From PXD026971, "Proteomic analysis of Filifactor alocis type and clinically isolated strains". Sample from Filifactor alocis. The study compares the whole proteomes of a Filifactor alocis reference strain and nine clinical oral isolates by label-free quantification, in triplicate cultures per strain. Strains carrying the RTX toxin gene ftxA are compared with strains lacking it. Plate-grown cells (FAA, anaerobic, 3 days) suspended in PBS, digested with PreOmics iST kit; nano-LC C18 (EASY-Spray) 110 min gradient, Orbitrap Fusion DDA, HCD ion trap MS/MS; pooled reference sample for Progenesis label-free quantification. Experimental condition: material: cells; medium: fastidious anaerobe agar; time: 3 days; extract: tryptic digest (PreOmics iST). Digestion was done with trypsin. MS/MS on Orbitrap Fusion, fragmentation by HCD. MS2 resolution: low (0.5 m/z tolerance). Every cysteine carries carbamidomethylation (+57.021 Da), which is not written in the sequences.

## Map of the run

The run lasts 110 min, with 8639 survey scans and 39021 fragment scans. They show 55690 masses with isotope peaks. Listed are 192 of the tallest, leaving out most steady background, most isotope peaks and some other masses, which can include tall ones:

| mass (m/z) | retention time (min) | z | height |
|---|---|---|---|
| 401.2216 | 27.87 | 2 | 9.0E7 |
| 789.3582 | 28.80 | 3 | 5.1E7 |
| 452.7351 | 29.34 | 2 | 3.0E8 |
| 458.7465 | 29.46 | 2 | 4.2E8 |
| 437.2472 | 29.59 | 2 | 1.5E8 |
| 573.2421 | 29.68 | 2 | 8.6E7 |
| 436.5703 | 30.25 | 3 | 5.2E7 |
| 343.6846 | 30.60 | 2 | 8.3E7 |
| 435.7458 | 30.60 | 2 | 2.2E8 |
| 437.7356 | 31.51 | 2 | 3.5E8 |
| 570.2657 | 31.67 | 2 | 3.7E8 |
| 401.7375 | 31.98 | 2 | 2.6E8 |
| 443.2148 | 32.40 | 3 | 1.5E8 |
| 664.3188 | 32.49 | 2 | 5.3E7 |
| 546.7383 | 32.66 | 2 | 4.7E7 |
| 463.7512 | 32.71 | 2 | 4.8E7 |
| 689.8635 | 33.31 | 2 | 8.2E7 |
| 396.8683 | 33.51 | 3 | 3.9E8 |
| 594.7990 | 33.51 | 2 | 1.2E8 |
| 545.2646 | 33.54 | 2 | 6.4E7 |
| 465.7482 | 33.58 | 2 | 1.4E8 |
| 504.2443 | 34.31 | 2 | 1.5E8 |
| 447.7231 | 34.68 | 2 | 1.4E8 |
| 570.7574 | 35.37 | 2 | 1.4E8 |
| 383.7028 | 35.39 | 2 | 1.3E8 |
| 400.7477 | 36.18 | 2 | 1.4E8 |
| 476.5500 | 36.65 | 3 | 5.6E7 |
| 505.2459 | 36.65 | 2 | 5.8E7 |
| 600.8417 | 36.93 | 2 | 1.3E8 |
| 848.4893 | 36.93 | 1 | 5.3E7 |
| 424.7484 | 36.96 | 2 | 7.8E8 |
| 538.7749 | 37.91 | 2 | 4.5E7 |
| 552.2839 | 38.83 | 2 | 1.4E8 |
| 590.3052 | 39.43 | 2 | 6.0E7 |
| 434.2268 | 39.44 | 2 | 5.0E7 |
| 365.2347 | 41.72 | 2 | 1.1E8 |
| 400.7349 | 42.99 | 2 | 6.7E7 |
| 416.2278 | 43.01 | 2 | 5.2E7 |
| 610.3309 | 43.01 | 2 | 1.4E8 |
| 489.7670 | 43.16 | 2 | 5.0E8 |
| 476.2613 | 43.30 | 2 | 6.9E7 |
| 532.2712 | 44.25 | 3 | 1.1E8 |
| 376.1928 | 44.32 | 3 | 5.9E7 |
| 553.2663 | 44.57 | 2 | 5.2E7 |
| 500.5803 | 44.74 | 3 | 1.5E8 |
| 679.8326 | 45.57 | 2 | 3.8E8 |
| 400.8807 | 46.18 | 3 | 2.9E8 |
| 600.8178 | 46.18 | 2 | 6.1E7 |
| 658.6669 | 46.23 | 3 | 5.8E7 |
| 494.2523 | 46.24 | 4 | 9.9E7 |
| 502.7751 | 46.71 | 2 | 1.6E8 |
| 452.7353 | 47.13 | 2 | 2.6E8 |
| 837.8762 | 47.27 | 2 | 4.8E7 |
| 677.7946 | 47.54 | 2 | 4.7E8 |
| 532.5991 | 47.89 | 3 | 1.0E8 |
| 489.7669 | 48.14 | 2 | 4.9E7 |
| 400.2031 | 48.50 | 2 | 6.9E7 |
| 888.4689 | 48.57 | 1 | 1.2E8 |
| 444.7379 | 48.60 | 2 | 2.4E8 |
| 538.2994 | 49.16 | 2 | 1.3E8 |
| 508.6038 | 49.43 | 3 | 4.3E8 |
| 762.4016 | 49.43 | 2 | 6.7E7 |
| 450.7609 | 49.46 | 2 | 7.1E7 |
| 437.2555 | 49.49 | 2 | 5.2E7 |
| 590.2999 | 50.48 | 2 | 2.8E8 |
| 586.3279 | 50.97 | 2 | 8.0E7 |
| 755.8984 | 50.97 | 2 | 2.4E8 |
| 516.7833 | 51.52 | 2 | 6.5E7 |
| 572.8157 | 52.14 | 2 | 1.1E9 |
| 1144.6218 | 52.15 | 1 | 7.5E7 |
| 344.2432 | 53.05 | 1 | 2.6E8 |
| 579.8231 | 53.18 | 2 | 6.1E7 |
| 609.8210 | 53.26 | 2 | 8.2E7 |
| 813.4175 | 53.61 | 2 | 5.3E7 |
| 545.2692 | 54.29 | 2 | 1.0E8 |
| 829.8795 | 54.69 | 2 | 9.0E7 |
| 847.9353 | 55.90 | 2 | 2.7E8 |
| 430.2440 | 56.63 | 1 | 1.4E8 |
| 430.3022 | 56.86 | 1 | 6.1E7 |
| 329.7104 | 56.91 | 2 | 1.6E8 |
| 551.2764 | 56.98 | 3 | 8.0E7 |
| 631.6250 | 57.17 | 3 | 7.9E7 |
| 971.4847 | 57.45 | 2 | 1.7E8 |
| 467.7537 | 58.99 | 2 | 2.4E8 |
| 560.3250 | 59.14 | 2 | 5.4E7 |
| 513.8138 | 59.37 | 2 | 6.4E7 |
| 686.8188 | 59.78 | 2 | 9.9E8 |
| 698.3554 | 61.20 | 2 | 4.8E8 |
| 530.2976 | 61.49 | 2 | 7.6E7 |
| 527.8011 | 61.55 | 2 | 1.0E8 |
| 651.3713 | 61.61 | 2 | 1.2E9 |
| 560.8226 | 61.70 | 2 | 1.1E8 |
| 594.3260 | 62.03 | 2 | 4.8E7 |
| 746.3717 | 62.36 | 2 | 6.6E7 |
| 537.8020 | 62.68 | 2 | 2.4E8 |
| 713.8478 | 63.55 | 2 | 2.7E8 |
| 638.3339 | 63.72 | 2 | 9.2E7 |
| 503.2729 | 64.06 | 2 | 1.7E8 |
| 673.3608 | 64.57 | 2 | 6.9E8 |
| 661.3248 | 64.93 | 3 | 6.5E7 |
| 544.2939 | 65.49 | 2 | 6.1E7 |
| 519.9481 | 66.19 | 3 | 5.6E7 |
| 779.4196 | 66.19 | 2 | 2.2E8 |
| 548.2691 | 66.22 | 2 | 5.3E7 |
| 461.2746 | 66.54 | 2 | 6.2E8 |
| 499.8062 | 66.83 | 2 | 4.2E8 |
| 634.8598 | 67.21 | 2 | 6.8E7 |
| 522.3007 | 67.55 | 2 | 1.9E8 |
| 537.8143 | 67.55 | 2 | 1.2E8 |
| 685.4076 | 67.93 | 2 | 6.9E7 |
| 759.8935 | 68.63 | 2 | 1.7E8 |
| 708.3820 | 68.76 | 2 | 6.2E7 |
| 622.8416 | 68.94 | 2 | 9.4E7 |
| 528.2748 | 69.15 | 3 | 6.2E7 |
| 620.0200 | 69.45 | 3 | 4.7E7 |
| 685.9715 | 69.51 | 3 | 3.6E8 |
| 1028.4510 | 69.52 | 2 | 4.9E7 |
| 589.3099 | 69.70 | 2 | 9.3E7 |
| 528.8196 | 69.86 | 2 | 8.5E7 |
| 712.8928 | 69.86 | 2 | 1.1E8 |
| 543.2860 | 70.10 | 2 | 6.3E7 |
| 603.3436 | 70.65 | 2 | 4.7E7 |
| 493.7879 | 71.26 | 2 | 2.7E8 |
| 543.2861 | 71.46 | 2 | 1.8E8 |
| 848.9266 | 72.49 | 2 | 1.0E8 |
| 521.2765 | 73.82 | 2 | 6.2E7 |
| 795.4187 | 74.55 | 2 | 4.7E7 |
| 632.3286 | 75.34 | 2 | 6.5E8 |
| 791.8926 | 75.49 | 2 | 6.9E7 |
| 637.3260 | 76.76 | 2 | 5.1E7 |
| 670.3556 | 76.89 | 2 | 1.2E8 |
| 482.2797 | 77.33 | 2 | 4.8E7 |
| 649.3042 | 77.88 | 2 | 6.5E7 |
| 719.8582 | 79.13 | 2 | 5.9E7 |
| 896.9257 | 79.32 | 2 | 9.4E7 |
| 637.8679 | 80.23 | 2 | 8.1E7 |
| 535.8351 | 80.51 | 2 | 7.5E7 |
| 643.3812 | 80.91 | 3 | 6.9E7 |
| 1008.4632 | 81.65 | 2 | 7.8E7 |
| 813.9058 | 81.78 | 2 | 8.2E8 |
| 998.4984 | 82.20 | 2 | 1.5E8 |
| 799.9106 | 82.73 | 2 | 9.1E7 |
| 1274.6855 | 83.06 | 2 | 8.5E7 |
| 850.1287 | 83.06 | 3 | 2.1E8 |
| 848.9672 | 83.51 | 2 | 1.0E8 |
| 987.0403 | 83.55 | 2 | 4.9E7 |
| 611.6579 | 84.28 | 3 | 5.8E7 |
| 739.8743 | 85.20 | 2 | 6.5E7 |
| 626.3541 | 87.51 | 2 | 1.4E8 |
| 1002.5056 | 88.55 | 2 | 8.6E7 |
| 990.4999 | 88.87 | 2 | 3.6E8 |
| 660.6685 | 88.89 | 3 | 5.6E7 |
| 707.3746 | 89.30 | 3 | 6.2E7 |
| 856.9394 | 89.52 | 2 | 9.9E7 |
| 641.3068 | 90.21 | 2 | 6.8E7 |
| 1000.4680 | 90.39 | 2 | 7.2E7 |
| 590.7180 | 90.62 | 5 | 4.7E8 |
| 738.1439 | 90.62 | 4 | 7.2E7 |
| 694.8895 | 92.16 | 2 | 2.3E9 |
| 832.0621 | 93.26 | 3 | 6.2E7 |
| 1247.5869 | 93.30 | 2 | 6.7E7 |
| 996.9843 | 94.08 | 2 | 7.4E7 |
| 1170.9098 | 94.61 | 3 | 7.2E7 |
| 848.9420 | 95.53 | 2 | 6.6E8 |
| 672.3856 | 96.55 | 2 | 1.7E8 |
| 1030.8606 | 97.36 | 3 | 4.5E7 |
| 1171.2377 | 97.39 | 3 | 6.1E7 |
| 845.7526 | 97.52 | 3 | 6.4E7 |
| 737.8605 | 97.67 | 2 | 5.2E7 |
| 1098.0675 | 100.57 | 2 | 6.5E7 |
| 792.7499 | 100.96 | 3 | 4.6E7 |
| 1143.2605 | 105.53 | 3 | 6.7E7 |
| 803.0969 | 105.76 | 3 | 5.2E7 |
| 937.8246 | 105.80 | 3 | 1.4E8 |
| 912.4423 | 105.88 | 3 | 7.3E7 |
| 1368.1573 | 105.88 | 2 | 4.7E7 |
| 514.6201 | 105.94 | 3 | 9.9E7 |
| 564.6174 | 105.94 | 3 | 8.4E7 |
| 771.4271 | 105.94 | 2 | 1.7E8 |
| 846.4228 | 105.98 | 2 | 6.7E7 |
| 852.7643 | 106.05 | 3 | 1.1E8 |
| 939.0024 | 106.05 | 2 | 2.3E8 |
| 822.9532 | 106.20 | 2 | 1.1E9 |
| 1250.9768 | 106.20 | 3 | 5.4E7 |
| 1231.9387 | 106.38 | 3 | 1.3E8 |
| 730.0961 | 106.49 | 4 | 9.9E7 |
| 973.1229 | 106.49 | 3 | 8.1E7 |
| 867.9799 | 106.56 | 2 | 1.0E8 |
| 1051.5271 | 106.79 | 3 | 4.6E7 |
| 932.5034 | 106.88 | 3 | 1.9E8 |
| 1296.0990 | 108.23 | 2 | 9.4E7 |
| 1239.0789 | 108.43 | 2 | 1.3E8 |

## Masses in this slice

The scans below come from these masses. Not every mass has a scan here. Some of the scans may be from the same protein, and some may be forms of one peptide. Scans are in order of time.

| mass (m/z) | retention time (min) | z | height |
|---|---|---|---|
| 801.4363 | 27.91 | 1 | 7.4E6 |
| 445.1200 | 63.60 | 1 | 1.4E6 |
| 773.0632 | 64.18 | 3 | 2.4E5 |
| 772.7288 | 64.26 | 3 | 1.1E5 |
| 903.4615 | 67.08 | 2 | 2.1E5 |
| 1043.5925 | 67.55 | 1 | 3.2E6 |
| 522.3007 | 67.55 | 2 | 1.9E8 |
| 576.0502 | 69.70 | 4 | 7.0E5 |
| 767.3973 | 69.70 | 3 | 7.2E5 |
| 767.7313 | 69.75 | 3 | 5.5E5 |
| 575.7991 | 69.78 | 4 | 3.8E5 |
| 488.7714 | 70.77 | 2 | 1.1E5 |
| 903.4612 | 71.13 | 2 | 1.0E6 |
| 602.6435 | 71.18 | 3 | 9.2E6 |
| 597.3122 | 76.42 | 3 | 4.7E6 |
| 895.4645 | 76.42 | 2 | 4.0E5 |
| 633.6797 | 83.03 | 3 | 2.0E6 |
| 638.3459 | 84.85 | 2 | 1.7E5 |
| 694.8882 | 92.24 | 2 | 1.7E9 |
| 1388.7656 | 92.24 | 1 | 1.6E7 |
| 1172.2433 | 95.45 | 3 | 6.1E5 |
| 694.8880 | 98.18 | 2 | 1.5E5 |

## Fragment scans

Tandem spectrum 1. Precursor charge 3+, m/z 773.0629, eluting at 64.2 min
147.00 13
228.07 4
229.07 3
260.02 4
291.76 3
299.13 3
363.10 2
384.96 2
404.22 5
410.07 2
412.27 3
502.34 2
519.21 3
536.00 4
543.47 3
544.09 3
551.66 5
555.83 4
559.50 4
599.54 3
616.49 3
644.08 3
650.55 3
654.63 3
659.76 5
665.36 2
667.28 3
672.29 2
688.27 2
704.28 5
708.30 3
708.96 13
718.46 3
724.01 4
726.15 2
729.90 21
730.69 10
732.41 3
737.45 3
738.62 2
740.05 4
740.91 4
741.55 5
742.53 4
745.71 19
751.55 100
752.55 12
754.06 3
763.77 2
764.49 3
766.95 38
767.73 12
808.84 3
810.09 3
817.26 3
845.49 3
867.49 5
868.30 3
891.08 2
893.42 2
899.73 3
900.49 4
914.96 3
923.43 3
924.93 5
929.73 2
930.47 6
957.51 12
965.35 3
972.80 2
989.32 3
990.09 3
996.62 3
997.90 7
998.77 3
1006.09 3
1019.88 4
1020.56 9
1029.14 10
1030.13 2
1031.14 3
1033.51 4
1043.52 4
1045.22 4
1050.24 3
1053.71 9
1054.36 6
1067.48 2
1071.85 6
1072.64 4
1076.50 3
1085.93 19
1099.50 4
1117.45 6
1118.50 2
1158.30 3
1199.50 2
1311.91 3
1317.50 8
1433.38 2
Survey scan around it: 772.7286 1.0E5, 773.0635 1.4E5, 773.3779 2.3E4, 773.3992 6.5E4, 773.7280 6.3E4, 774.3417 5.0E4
Top candidate: EPQRM[Oxidation]IEVSIPVRMDDGSLK at M+1 (confident, 98%)
From: Glutamate dehydrogenase (gluD, D6GU59)
Matched peaks:
y1+: 147.00
y4+: 404.22
y5+: 519.21
y13++: 708.96
y19+++: 729.90
precursor-H2O+++: 766.95
y9+: 1020.56
b18++: 1029.14
b19++: 1085.93
y10+: 1117.45
y10+ isotope: 1118.50
b10+: 1199.50
y12+: 1317.50

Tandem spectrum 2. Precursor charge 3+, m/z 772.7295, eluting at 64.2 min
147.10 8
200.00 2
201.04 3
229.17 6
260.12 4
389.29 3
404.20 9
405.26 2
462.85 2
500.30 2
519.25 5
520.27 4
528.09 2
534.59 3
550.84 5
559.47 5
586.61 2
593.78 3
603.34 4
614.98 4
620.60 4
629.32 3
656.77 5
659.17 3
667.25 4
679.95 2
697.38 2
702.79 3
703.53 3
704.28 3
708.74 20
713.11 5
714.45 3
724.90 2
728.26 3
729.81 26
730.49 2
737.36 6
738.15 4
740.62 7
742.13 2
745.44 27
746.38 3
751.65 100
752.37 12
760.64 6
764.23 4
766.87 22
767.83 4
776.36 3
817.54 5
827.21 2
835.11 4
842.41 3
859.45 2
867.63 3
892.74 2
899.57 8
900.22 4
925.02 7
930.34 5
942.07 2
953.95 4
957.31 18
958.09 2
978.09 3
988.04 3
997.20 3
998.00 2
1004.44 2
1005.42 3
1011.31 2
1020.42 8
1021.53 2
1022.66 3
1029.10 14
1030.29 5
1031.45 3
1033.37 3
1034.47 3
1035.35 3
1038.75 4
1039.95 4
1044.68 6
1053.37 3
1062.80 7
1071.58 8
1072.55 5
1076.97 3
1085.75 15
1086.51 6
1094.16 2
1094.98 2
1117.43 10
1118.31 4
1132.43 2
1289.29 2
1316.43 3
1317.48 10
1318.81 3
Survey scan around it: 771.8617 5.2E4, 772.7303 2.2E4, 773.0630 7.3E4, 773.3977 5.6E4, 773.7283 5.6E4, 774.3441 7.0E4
Top candidate: EPQRM[Oxidation]IEVSIPVRMDDGSLK (confident, 99%)
From: Glutamate dehydrogenase (gluD, D6GU59)
Matched peaks:
y1+: 147.10
y4+: 404.20
y4+ isotope: 405.26
y5+: 519.25
y13++: 708.74
y19+++: 729.81
precursor-H2O+++: 766.87
b13++: 776.36
b15++: 899.57
b16++: 957.31
y9+: 1020.42
y9+ isotope: 1021.53
b18++: 1029.10
b19++: 1085.75
y10+: 1117.43
y10+ isotope: 1118.31
y12+: 1317.48

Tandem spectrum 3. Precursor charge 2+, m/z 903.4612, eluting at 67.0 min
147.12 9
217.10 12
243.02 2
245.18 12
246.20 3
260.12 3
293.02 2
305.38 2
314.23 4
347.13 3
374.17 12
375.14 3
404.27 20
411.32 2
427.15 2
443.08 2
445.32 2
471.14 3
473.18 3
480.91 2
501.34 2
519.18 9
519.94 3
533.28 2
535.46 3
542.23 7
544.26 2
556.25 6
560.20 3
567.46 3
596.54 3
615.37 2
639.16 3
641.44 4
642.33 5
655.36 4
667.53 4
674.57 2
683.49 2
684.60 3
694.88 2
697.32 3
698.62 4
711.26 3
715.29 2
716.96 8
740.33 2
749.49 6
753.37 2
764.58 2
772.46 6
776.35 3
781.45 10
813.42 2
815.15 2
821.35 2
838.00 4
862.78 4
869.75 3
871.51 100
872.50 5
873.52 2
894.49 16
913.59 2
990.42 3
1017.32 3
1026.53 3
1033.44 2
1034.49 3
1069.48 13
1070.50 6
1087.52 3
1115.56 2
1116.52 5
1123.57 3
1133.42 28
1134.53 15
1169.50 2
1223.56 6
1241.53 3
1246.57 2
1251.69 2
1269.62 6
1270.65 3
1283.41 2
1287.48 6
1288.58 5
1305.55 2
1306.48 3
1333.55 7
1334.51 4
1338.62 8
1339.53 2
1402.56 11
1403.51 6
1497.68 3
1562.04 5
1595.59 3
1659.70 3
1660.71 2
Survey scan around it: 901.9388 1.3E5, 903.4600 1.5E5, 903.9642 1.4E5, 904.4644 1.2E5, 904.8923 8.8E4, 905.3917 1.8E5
Compared with scan 2, the neutral mass is about 510.26 Da lighter. Recurring here: scan 2's y1+, y4+ and y5+.
Top candidate: MIEVSIPVRM[Oxidation]DDGSLK (confident, 98%)
From: Glutamate dehydrogenase (gluD, D6GU59)
Matched peaks:
y1+: 147.12
a2+: 217.10
b2+: 245.18
y2+: 260.12
y3+: 347.13
b3+: 374.17
b3+ isotope: 375.14
y4+: 404.27
a4+: 445.32
b4+: 473.18
y5+: 519.18
b5-H2O+: 542.23
b5+: 560.20
b6-H2O+: 655.36
y7+ or y14++: 781.45
precursor-H2O++: 894.49
y10-H2O+: 1115.56
y10-NH3+: 1116.52
y10+: 1133.42
y10+ isotope: 1134.53
y11+: 1246.57
b11-H2O+: 1269.62
b11+: 1287.48
b11+ isotope: 1288.58
y12+: 1333.55
y12+ isotope: 1334.51
b12+: 1402.56
b12+ isotope: 1403.51
b15+: 1659.70
b15+ isotope: 1660.71

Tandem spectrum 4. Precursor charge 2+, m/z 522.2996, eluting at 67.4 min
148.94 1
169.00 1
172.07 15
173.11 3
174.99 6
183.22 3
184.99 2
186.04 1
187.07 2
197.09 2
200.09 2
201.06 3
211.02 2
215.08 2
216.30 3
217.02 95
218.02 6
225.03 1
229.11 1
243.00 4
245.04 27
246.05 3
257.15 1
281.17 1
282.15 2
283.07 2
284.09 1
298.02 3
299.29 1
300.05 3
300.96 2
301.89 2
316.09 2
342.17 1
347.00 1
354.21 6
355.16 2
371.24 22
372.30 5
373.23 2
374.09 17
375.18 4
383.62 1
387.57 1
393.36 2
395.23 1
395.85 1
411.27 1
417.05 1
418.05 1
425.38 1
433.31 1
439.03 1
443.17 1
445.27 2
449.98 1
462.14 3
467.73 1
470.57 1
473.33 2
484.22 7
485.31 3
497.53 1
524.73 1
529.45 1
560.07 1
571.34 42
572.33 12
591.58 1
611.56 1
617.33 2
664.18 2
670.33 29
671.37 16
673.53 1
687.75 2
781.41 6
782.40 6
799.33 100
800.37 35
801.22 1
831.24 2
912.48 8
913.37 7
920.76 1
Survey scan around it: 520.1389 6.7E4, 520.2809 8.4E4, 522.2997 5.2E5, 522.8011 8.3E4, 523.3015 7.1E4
Relative to scan 3, this peptide measures about 762.32 Da lighter. The peaks in common include that scan's b2+ and b3+. Shifted by that mass: that scan's y10+ to 371.24 (y3+ here), y11+ to 484.22 (y4+ here), y12+ to 571.34 (y5+ here).
Top candidate: MIEVSIPVR (confident, 99%)
From: Glutamate dehydrogenase (gluD, D6GU59)
Matched peaks:
y1+: 174.99
a2+: 217.02
b2+: 245.04
y3-NH3+: 354.21
y3-NH3+ isotope: 355.16
y3+: 371.24
y3+ isotope: 372.30
b3+: 374.09
b3+ isotope: 375.18
y4+: 484.22
y4+ isotope: 485.31
y5+: 571.34
y5+ isotope: 572.33
y6+: 670.33
y6+ isotope: 671.37
y7-H2O+: 781.41
y7+: 799.33
y7+ isotope: 800.37
y8+: 912.48

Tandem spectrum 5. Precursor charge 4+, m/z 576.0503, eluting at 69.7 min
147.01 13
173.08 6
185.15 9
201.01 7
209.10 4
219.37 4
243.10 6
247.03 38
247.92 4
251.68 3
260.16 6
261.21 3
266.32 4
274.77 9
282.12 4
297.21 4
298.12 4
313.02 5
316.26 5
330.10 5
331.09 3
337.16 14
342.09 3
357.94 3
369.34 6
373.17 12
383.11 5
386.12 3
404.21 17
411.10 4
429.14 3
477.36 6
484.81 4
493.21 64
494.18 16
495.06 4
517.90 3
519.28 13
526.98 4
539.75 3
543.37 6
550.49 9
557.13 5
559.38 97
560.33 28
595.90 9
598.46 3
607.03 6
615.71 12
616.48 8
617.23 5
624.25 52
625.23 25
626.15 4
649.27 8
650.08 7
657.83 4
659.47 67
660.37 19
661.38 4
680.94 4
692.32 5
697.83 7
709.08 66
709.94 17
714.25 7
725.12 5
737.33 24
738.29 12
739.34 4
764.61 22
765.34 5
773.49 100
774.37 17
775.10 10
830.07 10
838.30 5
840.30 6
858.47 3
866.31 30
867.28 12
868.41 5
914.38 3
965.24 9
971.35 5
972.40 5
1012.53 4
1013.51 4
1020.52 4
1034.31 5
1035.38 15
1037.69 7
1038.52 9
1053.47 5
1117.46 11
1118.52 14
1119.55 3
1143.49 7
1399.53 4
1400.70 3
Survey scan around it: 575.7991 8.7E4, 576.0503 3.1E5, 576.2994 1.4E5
Top candidate: EPQRMIEVSIPVRMDDGSLK at M+1 (confident, 99%)
From: Glutamate dehydrogenase (gluD, D6GU59)
Matched peaks:
y1+: 147.01
b2-H2O+: 209.10
y2-NH3+: 243.10
b3-H2O+: 337.16
y10+++: 373.17
y4+: 404.21
b4-H2O+: 493.21
b4-H2O+ isotope: 494.18
y5+: 519.28
y10-H2O++ or b14-H2O+++: 550.49
y10++: 559.38
y11++: 615.71
b5-H2O+: 624.25
b5-H2O+ isotope: 625.23
y12++: 659.47
y13++: 709.08
b6-H2O+: 737.33
b6-H2O+ isotope: 738.29
y14-H2O++: 764.61
y7+: 765.34
y14++: 773.49
y15++: 830.07
b7-H2O+: 866.31
b7-H2O+ isotope: 867.28
y9+: 1020.52
y18++: 1037.69
b9-NH3+: 1053.47
y10+: 1117.46

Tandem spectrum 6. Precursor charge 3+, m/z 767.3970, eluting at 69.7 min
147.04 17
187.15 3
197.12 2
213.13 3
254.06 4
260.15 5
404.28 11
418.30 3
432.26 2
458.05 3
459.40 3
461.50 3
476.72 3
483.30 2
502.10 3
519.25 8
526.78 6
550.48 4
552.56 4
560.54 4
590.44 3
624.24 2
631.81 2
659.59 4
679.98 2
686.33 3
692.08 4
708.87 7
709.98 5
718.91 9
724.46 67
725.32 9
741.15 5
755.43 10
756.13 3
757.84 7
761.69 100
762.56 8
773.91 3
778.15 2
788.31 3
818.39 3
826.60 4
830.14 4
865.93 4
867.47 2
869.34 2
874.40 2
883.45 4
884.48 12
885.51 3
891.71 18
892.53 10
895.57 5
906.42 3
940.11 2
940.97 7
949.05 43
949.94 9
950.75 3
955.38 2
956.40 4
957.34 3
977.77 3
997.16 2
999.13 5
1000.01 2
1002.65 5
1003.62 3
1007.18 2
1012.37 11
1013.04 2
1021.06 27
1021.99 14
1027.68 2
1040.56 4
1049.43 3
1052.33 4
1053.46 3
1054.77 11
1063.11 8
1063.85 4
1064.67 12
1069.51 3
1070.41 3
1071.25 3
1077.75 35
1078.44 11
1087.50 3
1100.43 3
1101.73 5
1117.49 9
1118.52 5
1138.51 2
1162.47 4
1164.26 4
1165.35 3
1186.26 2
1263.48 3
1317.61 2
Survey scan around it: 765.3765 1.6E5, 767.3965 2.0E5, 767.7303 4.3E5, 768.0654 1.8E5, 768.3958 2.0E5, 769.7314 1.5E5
Relative to scan 2, the neutral mass is about 16.00 Da lighter. Recurring here: that scan's y1+, y4+, y5+, y10+, y12+ and y13++. Moved by the same mass, divided by the ion's charge: that scan's b15++ to 891.71, b16++ to 949.05, b18++ to 1021.06, b19++ to 1077.75, y19+++ to 724.46.
Top candidate: EPQRMIEVSIPVRMDDGSLK (confident, 99%)
From: Glutamate dehydrogenase (gluD, D6GU59)
Matched peaks:
y1+: 147.04
y4+: 404.28
y5+: 519.25
b5-H2O+: 624.24
y13++: 708.87
y19+++: 724.46
b6+: 755.43
precursor-H2O+++: 761.69
b7+: 884.48
b7+ isotope: 885.51
b15++: 891.71
y16++: 895.57
b16++: 949.05
b18-H2O++ or b18-NH3++: 1012.37
b18++: 1021.06
b19++: 1077.75
y10+: 1117.49
y10+ isotope: 1118.52
y12+: 1317.61

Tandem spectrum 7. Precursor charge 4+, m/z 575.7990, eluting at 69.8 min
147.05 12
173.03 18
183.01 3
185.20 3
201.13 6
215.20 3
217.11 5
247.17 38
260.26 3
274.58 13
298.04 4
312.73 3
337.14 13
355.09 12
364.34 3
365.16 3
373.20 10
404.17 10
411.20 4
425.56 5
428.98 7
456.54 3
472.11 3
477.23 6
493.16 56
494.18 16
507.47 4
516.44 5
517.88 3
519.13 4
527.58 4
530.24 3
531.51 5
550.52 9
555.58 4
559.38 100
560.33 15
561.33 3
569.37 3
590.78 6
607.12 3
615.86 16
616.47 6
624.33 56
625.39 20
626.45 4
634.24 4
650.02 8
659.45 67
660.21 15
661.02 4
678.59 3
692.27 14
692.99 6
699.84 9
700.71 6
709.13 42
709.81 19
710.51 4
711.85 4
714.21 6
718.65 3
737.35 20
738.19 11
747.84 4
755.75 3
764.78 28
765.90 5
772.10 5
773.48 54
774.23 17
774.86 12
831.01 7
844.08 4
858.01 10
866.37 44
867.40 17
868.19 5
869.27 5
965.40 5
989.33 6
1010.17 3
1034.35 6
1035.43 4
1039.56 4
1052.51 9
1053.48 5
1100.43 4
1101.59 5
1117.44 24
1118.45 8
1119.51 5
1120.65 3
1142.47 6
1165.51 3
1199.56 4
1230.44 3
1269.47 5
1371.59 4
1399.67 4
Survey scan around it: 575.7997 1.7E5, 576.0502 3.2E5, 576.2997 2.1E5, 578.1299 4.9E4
Same neutral mass as scan 6, in a different charge state and at about the same time. The peaks in common include scan 6's y1+, y4+, y5+, y10+ and y13++.
Top candidate: EPQRMIEVSIPVRMDDGSLK (confident, 99%)
From: Glutamate dehydrogenase (gluD, D6GU59)
Matched peaks:
y1+: 147.05
b3-H2O+: 337.14
b3+: 355.09
y10+++: 373.20
y4+: 404.17
b4-H2O+: 493.16
b4-H2O+ isotope: 494.18
y5+: 519.13
y10-H2O++ or b14-H2O+++: 550.52
y10++: 559.38
y11++: 615.86
b5-H2O+: 624.33
b5-H2O+ isotope: 625.39
y6+: 634.24
y12++: 659.45
y18+++: 692.27
y13-H2O++: 699.84
y13++: 709.13
b6-H2O+: 737.35
b6-H2O+ isotope: 738.19
y14++: 773.48
b7-H2O+: 866.37
b7-H2O+ isotope: 867.40
b9-H2O+: 1052.51
y10+: 1117.44
y10+ isotope: 1118.45

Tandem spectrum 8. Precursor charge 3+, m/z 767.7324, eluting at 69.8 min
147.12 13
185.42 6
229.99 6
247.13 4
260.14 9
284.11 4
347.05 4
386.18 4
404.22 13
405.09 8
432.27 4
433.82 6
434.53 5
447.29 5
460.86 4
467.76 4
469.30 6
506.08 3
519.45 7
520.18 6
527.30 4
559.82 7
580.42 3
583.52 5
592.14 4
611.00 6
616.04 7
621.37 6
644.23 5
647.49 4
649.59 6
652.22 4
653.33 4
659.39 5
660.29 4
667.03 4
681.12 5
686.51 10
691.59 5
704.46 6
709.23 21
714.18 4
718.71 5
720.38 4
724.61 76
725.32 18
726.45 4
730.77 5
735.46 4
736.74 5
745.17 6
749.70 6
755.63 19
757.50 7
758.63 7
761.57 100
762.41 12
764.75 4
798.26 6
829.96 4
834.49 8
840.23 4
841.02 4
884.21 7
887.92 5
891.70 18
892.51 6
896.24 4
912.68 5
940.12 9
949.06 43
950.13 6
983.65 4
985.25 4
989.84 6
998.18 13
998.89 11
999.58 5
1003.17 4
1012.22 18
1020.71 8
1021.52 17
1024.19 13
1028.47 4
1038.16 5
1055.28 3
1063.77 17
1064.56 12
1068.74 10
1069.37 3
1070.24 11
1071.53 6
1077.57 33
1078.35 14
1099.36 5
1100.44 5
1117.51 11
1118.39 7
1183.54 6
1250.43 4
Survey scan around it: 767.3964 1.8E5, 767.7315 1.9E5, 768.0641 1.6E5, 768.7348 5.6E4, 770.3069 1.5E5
Top candidate: EPQRMIEVSIPVRMDDGSLK at M+1 (confident, 99%)
From: Glutamate dehydrogenase (gluD, D6GU59)
Matched peaks:
y1+: 147.12
y2+: 260.14
y4-H2O+: 386.18
y4+: 404.22
y12++: 659.39
y13++: 709.23
y19+++: 724.61
precursor-H2O+++: 761.57
y15++: 829.96
b15++: 891.70
b16-H2O++: 940.12
b16++: 949.06
b18-H2O++: 1012.22
b19-H2O++: 1068.74
b19++: 1077.57
y10+: 1117.51
y10+ isotope: 1118.39
b10+: 1183.54

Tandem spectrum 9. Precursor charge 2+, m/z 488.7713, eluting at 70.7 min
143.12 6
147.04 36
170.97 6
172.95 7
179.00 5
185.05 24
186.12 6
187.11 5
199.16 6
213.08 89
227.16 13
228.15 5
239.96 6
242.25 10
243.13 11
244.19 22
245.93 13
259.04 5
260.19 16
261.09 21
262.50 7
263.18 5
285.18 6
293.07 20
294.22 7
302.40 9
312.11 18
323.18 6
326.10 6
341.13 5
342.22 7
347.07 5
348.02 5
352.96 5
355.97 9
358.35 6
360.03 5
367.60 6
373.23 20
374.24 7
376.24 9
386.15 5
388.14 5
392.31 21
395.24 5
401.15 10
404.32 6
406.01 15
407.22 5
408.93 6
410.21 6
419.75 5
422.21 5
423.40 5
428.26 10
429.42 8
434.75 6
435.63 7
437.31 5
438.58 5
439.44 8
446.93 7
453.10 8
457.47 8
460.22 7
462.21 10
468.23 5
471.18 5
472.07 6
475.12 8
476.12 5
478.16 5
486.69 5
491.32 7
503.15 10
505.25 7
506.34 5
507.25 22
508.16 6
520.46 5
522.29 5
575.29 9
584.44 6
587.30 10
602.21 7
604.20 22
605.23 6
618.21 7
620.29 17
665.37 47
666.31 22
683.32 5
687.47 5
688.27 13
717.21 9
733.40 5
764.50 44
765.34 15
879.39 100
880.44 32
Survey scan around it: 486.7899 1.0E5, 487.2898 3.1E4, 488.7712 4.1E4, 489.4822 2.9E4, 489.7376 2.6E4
Top candidate: PDVYELLK (confident, 99%)
From: Glutamate dehydrogenase (gluD, D6GU59)
Matched peaks:
y1+: 147.04
a2+: 185.05
b2+: 213.08
y2-NH3+: 243.13
y2+: 260.19
b3+: 312.11
y3+: 373.23
y3+ isotope: 374.24
b4+: 475.12
b5+: 604.20
b5+ isotope: 605.23
y5+: 665.37
y5+ isotope: 666.31
b6+: 717.21
y6+: 764.50
y6+ isotope: 765.34
y7+: 879.39
y7+ isotope: 880.44

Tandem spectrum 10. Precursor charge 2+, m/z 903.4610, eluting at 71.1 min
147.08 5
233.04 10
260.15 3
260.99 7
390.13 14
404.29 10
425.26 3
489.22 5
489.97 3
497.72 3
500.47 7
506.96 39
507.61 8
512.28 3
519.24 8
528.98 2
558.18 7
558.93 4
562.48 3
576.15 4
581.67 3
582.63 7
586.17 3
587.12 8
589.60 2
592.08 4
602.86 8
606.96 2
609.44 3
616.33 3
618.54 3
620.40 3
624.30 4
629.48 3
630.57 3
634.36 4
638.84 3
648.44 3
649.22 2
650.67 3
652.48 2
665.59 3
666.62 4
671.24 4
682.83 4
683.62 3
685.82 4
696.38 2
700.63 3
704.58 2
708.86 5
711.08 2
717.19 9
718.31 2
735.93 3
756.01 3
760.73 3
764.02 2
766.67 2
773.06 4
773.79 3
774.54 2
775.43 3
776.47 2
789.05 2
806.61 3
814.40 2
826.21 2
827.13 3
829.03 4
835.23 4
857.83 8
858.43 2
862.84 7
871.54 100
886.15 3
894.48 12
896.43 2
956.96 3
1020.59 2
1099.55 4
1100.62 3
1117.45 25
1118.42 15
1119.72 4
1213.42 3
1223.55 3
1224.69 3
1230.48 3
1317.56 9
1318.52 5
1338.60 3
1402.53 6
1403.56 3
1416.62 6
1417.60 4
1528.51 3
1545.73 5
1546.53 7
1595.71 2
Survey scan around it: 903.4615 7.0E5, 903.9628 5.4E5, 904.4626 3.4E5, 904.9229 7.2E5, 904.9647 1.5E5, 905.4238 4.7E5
The same precursor as scan 3, but 4 min later. A modification may sit on another residue here, which would move the fragments between the two sites. Shared peaks include that scan's b12+, y1+, y2+, y4+ and y5+.
Top candidate: M[Oxidation]IEVSIPVRMDDGSLK (confident, 99%)
From: Glutamate dehydrogenase (gluD, D6GU59)
Matched peaks:
y1+: 147.08
a2+: 233.04
y2+: 260.15
b2+: 260.99
b3+: 390.13
y4+: 404.29
b4+: 489.22
y5+: 519.24
b5-H2O+: 558.18
b5+: 576.15
b6-H2O+: 671.24
precursor-H2O++: 894.48
y10+: 1117.45
y10+ isotope: 1118.42
y11+: 1230.48
y12+: 1317.56
y12+ isotope: 1318.52
b12+: 1402.53
b12+ isotope: 1403.56
y13+: 1416.62
y13+ isotope: 1417.60
y14+: 1545.73
b14+: 1546.53

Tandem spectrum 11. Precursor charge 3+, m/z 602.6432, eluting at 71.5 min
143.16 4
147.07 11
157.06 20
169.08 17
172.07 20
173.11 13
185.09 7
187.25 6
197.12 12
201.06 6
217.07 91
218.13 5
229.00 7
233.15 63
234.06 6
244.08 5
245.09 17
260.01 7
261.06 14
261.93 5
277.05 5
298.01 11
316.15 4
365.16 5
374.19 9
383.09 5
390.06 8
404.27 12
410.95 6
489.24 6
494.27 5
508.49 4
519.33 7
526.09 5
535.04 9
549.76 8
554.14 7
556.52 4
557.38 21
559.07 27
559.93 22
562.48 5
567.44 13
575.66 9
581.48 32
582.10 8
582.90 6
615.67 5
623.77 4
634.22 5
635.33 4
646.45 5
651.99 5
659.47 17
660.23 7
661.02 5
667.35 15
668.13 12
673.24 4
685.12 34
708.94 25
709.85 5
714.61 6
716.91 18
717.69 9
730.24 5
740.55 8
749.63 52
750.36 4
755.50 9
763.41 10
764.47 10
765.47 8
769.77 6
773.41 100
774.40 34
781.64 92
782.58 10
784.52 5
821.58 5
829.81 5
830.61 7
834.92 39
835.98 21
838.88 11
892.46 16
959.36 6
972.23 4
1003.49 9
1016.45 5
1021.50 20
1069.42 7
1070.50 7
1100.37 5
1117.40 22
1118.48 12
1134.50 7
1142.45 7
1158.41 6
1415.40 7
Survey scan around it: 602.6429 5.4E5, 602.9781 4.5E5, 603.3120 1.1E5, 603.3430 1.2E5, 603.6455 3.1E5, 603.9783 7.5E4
The same neutral mass as scan 3, in a different charge state, but 4 min later. A modification may sit on another residue here, which would move the fragments between the two sites. Recurring here: that scan's y1+, y4+ and y5+.
Top candidate: M[Oxidation]IEVSIPVRMDDGSLK (confident, 99%)
From: Glutamate dehydrogenase (gluD, D6GU59)
Matched peaks:
y1+: 147.07
a2+: 233.15
b2+: 261.06
b3+: 390.06
y4+: 404.27
b4+: 489.24
y5+: 519.33
y6+: 634.22
y12++: 659.47
y13++: 708.94
y14++: 773.41
y9-NH3+: 1003.49
y10+: 1117.40
y10+ isotope: 1118.48

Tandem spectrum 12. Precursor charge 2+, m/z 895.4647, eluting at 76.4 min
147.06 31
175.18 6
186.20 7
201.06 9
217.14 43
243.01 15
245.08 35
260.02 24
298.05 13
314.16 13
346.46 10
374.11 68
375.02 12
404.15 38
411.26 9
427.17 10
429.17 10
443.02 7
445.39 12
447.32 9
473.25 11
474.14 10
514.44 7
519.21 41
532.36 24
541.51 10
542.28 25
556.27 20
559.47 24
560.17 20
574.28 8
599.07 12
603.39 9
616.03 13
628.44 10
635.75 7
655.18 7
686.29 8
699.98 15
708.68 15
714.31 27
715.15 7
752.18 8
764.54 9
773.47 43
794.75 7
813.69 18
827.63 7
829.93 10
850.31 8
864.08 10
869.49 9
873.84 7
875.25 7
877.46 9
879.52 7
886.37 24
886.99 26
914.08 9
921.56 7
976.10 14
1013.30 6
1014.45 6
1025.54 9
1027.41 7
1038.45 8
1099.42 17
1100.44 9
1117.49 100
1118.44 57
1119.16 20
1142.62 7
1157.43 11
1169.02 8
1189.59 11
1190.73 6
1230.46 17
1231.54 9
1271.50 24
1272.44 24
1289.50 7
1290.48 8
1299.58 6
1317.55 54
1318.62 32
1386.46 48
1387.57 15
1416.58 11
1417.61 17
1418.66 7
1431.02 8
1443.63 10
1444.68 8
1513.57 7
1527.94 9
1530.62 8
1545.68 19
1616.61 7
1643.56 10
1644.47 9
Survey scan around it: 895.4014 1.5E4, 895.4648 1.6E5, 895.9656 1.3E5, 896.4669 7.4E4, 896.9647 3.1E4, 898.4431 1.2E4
Compared with scan 10, this peptide measures about 15.99 Da lighter. The peaks in common include that scan's y2+, y4+, y5+, y10+, y11+, y12+, y13+ and y14+. Moved by the same mass: scan 10's b2+ to 245.08, b3+ to 374.11, b4+ to 473.25, b5+ to 560.17, b12+ to 1386.46.
Top candidate: MIEVSIPVRMDDGSLK (confident, 99%)
From: Glutamate dehydrogenase (gluD, D6GU59)
Matched peaks:
y1+: 147.06
a2+: 217.14
y2-NH3+: 243.01
b2+: 245.08
y2+: 260.02
b3+: 374.11
b3+ isotope: 375.02
y4+: 404.15
b4+: 473.25
y5+: 519.21
y10++: 559.47
b5+: 560.17
b6-H2O+: 655.18
b7-H2O+: 752.18
y14++: 773.47
y15++: 829.93
b8+: 869.49
precursor-H2O++: 886.37
b9+: 1025.54
y10-H2O+: 1099.42
y10+: 1117.49
y10+ isotope: 1118.44
y11+: 1230.46
y11+ isotope: 1231.54
b11+: 1271.50
y12-H2O+: 1299.58
y12+: 1317.55
y12+ isotope: 1318.62
b12+: 1386.46
b12+ isotope: 1387.57
y13+: 1416.58
b13+: 1443.63
b13+ isotope: 1444.68
b14-NH3+: 1513.57
b14+: 1530.62
y14+: 1545.68

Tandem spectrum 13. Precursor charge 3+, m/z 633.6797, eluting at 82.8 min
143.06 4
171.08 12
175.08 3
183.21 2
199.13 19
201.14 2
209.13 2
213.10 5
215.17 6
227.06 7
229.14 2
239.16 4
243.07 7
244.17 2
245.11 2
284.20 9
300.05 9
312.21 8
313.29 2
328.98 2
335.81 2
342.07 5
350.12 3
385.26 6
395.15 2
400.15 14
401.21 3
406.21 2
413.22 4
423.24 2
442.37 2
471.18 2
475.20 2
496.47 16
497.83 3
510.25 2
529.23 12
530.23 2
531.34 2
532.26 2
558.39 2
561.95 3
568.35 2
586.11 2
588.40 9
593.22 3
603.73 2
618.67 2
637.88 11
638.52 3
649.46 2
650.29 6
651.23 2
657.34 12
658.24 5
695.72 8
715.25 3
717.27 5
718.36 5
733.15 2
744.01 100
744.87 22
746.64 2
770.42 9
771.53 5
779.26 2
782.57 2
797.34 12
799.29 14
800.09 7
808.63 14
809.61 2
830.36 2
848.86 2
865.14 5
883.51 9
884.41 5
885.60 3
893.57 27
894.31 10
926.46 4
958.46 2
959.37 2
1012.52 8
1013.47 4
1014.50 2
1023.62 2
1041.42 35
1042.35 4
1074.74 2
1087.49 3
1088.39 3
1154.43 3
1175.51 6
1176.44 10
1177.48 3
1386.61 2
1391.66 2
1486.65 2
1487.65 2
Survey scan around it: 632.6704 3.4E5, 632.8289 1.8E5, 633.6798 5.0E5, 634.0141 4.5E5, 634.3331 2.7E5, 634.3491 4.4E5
Top candidate: LGLEPDVYELLKEPQR (confident, 99%)
From: Glutamate dehydrogenase (gluD, D6GU59)
Matched peaks:
a2+: 143.06
b2+: 171.08
y1+: 175.08
b3+: 284.20
a4+: 385.26
b4-H2O+: 395.15
y3+: 400.15
y3+ isotope: 401.21
b4+: 413.22
y7++: 442.37
y12+++: 496.47
b5+: 510.25
y4+: 529.23
y4+ isotope: 530.23
y9++: 588.40
y10++: 637.88
y5+: 657.34
y5+ isotope: 658.24
y11++: 695.72
y12++: 744.01
y6+: 770.42
y6+ isotope: 771.53
b14++ or y13-H2O++: 799.29
y13++: 808.63
y14++: 865.14
y7+: 883.51
y15++: 893.57
y8+: 1012.52
y8+ isotope: 1013.47

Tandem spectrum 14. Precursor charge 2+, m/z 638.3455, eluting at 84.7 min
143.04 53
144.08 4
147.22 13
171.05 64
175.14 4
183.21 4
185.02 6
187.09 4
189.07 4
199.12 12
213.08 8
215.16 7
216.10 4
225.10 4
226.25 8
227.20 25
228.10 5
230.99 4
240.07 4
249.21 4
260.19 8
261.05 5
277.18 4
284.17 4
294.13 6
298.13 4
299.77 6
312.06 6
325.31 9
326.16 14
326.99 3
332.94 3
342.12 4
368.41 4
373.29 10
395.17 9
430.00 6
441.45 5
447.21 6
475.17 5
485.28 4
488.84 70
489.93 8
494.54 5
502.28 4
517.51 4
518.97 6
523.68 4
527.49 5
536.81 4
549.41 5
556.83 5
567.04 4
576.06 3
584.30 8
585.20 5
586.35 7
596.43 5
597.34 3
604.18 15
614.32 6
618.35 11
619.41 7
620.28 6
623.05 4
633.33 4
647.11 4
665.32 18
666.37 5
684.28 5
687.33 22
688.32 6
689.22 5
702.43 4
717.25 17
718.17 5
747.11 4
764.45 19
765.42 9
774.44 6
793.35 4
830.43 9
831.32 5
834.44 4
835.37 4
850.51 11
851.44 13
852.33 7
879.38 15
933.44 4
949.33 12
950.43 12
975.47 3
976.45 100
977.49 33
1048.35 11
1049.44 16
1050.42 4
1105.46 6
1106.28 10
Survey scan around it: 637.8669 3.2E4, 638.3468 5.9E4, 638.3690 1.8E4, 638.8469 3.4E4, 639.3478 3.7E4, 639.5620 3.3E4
Against scan 9, this peptide measures about 299.15 Da heavier. The peaks in common include that scan's y1+, y2+, y3+, y5+, y6+ and y7+. Moved by the same mass: that scan's b4+ to 774.44 (b7+ here).
Top candidate: GLEPDVYELLK (confident, 99%)
From: Glutamate dehydrogenase (gluD, D6GU59)
Matched peaks:
a2+: 143.04
y1+: 147.22
b2+: 171.05
y2+: 260.19
y3+: 373.29
y4-NH3+: 485.28
y8++: 488.84
y4+: 502.28
y5+: 665.32
y5+ isotope: 666.37
y6+: 764.45
y6+ isotope: 765.42
b7+: 774.44
y7+: 879.38
y8+: 976.45
y8+ isotope: 977.49
y9+: 1105.46

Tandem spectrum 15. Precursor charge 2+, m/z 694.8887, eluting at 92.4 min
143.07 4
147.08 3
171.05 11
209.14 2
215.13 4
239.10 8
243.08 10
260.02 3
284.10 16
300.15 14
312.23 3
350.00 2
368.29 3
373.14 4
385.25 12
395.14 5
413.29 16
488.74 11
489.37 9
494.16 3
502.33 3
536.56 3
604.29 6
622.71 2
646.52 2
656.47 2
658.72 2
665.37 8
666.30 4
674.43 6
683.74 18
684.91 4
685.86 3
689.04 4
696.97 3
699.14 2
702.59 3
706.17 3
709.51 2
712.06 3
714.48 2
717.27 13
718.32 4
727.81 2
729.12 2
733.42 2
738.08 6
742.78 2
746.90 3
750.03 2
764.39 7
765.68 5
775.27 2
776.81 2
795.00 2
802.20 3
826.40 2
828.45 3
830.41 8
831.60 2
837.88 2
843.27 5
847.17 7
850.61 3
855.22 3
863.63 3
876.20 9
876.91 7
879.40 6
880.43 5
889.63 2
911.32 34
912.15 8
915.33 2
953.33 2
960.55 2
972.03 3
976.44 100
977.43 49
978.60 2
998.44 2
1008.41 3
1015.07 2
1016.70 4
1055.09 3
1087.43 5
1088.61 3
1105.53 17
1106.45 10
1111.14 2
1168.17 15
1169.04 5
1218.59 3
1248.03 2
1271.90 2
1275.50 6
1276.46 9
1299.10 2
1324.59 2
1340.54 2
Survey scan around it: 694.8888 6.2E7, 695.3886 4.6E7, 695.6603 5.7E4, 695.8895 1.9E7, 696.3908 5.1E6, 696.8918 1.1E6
Compared with scan 14, this peptide measures about 113.09 Da heavier. The peaks in common include that scan's y3+, y4+, y5+, y6+, y7+, y8+, y8++ and y9+. Moved by the same mass: scan 14's b2+ to 284.10 (b3+ here).
Top candidate: LGLEPDVYELLK (confident, 99%)
From: Glutamate dehydrogenase (gluD, D6GU59)
Matched peaks:
a2+: 143.07
y1+: 147.08
b2+: 171.05
y2-NH3+: 243.08
y2+: 260.02
b3+: 284.10
y3+: 373.14
a4+: 385.25
b4-H2O+: 395.14
b4+: 413.29
y8++: 488.74
y4+: 502.33
y5+: 665.37
y5+ isotope: 666.30
y6+: 764.39
y7+: 879.40
y8+: 976.44
y8+ isotope: 977.43
b9-H2O+: 998.44
y9-H2O+: 1087.43
y9-H2O+ isotope: 1088.61
y9+: 1105.53
y9+ isotope: 1106.45
y10+: 1218.59

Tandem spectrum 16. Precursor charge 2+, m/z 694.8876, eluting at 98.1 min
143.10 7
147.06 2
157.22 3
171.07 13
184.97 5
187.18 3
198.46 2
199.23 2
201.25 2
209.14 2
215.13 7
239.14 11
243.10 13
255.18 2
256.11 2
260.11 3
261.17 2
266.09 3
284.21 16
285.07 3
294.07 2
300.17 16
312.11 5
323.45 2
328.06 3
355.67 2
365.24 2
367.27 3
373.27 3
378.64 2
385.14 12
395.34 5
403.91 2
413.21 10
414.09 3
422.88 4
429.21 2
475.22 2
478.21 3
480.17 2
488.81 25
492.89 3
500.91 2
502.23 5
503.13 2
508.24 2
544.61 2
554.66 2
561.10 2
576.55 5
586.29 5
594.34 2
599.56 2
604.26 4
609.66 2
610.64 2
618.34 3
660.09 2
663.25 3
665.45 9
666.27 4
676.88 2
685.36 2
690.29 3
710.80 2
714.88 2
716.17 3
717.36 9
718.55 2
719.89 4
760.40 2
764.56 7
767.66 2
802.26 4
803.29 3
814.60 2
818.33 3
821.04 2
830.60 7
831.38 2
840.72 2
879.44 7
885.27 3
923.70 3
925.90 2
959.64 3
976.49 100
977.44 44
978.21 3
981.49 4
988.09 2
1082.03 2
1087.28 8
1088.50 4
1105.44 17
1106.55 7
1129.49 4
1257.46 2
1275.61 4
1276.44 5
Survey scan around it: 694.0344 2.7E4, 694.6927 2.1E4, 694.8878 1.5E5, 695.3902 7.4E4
Same precursor as scan 15, but 6 min later. The peaks in common include that scan's y3+, y4+, y5+, y6+, y7+, y8+, y8++ and y9+.
Top candidate: LGLEPDVYELLK (confident, 99%)
From: Glutamate dehydrogenase (gluD, D6GU59)
Matched peaks:
a2+: 143.10
y1+: 147.06
b2+: 171.07
y2-NH3+: 243.10
y2+: 260.11
b3-H2O+: 266.09
b3+: 284.21
y3+: 373.27
a4+: 385.14
b4-H2O+: 395.34
b4+: 413.21
b4+ isotope: 414.09
y8++: 488.81
y4+: 502.23
y4+ isotope: 503.13
y5+: 665.45
y5+ isotope: 666.27
y6+: 764.56
y7+: 879.44
y8+: 976.49
y8+ isotope: 977.44
y9+: 1105.44
y9+ isotope: 1106.55
b10+: 1129.49
y11+: 1275.61

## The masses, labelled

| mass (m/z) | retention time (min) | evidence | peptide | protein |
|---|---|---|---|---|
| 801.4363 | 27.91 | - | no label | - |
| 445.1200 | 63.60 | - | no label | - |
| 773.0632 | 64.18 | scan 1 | EPQRM[Oxidation]IEVSIPVRMDDGSLK at M+1 | gluD |
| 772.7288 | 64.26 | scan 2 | EPQRM[Oxidation]IEVSIPVRMDDGSLK | gluD |
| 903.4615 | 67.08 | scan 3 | MIEVSIPVRM[Oxidation]DDGSLK | gluD |
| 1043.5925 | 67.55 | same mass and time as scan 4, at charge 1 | MIEVSIPVR | gluD |
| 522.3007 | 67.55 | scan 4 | MIEVSIPVR | gluD |
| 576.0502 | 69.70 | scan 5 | EPQRMIEVSIPVRMDDGSLK at M+1 | gluD |
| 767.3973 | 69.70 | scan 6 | EPQRMIEVSIPVRMDDGSLK | gluD |
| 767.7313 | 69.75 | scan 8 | EPQRMIEVSIPVRMDDGSLK at M+1 | gluD |
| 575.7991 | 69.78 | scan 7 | EPQRMIEVSIPVRMDDGSLK | gluD |
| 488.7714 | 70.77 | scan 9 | PDVYELLK | gluD |
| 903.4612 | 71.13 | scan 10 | M[Oxidation]IEVSIPVRMDDGSLK | gluD |
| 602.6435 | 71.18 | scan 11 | M[Oxidation]IEVSIPVRMDDGSLK | gluD |
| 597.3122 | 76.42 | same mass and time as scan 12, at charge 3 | MIEVSIPVRMDDGSLK | gluD |
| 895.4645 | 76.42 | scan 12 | MIEVSIPVRMDDGSLK | gluD |
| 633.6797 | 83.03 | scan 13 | LGLEPDVYELLKEPQR | gluD |
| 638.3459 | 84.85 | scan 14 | GLEPDVYELLK | gluD |
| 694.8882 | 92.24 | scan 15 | LGLEPDVYELLK | gluD |
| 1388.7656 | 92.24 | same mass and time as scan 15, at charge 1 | LGLEPDVYELLK | gluD |
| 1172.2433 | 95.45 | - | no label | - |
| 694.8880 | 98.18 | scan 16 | LGLEPDVYELLK | gluD |

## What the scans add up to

- Scans 1, 2, 3, 4, 5, 6, 7, 8, 9, 10, 11, 12, 13, 14, 15 and 16: 7 peptides of Glutamate dehydrogenase (gluD, D6GU59). These scans cover residues 22-53 of its 423 residues.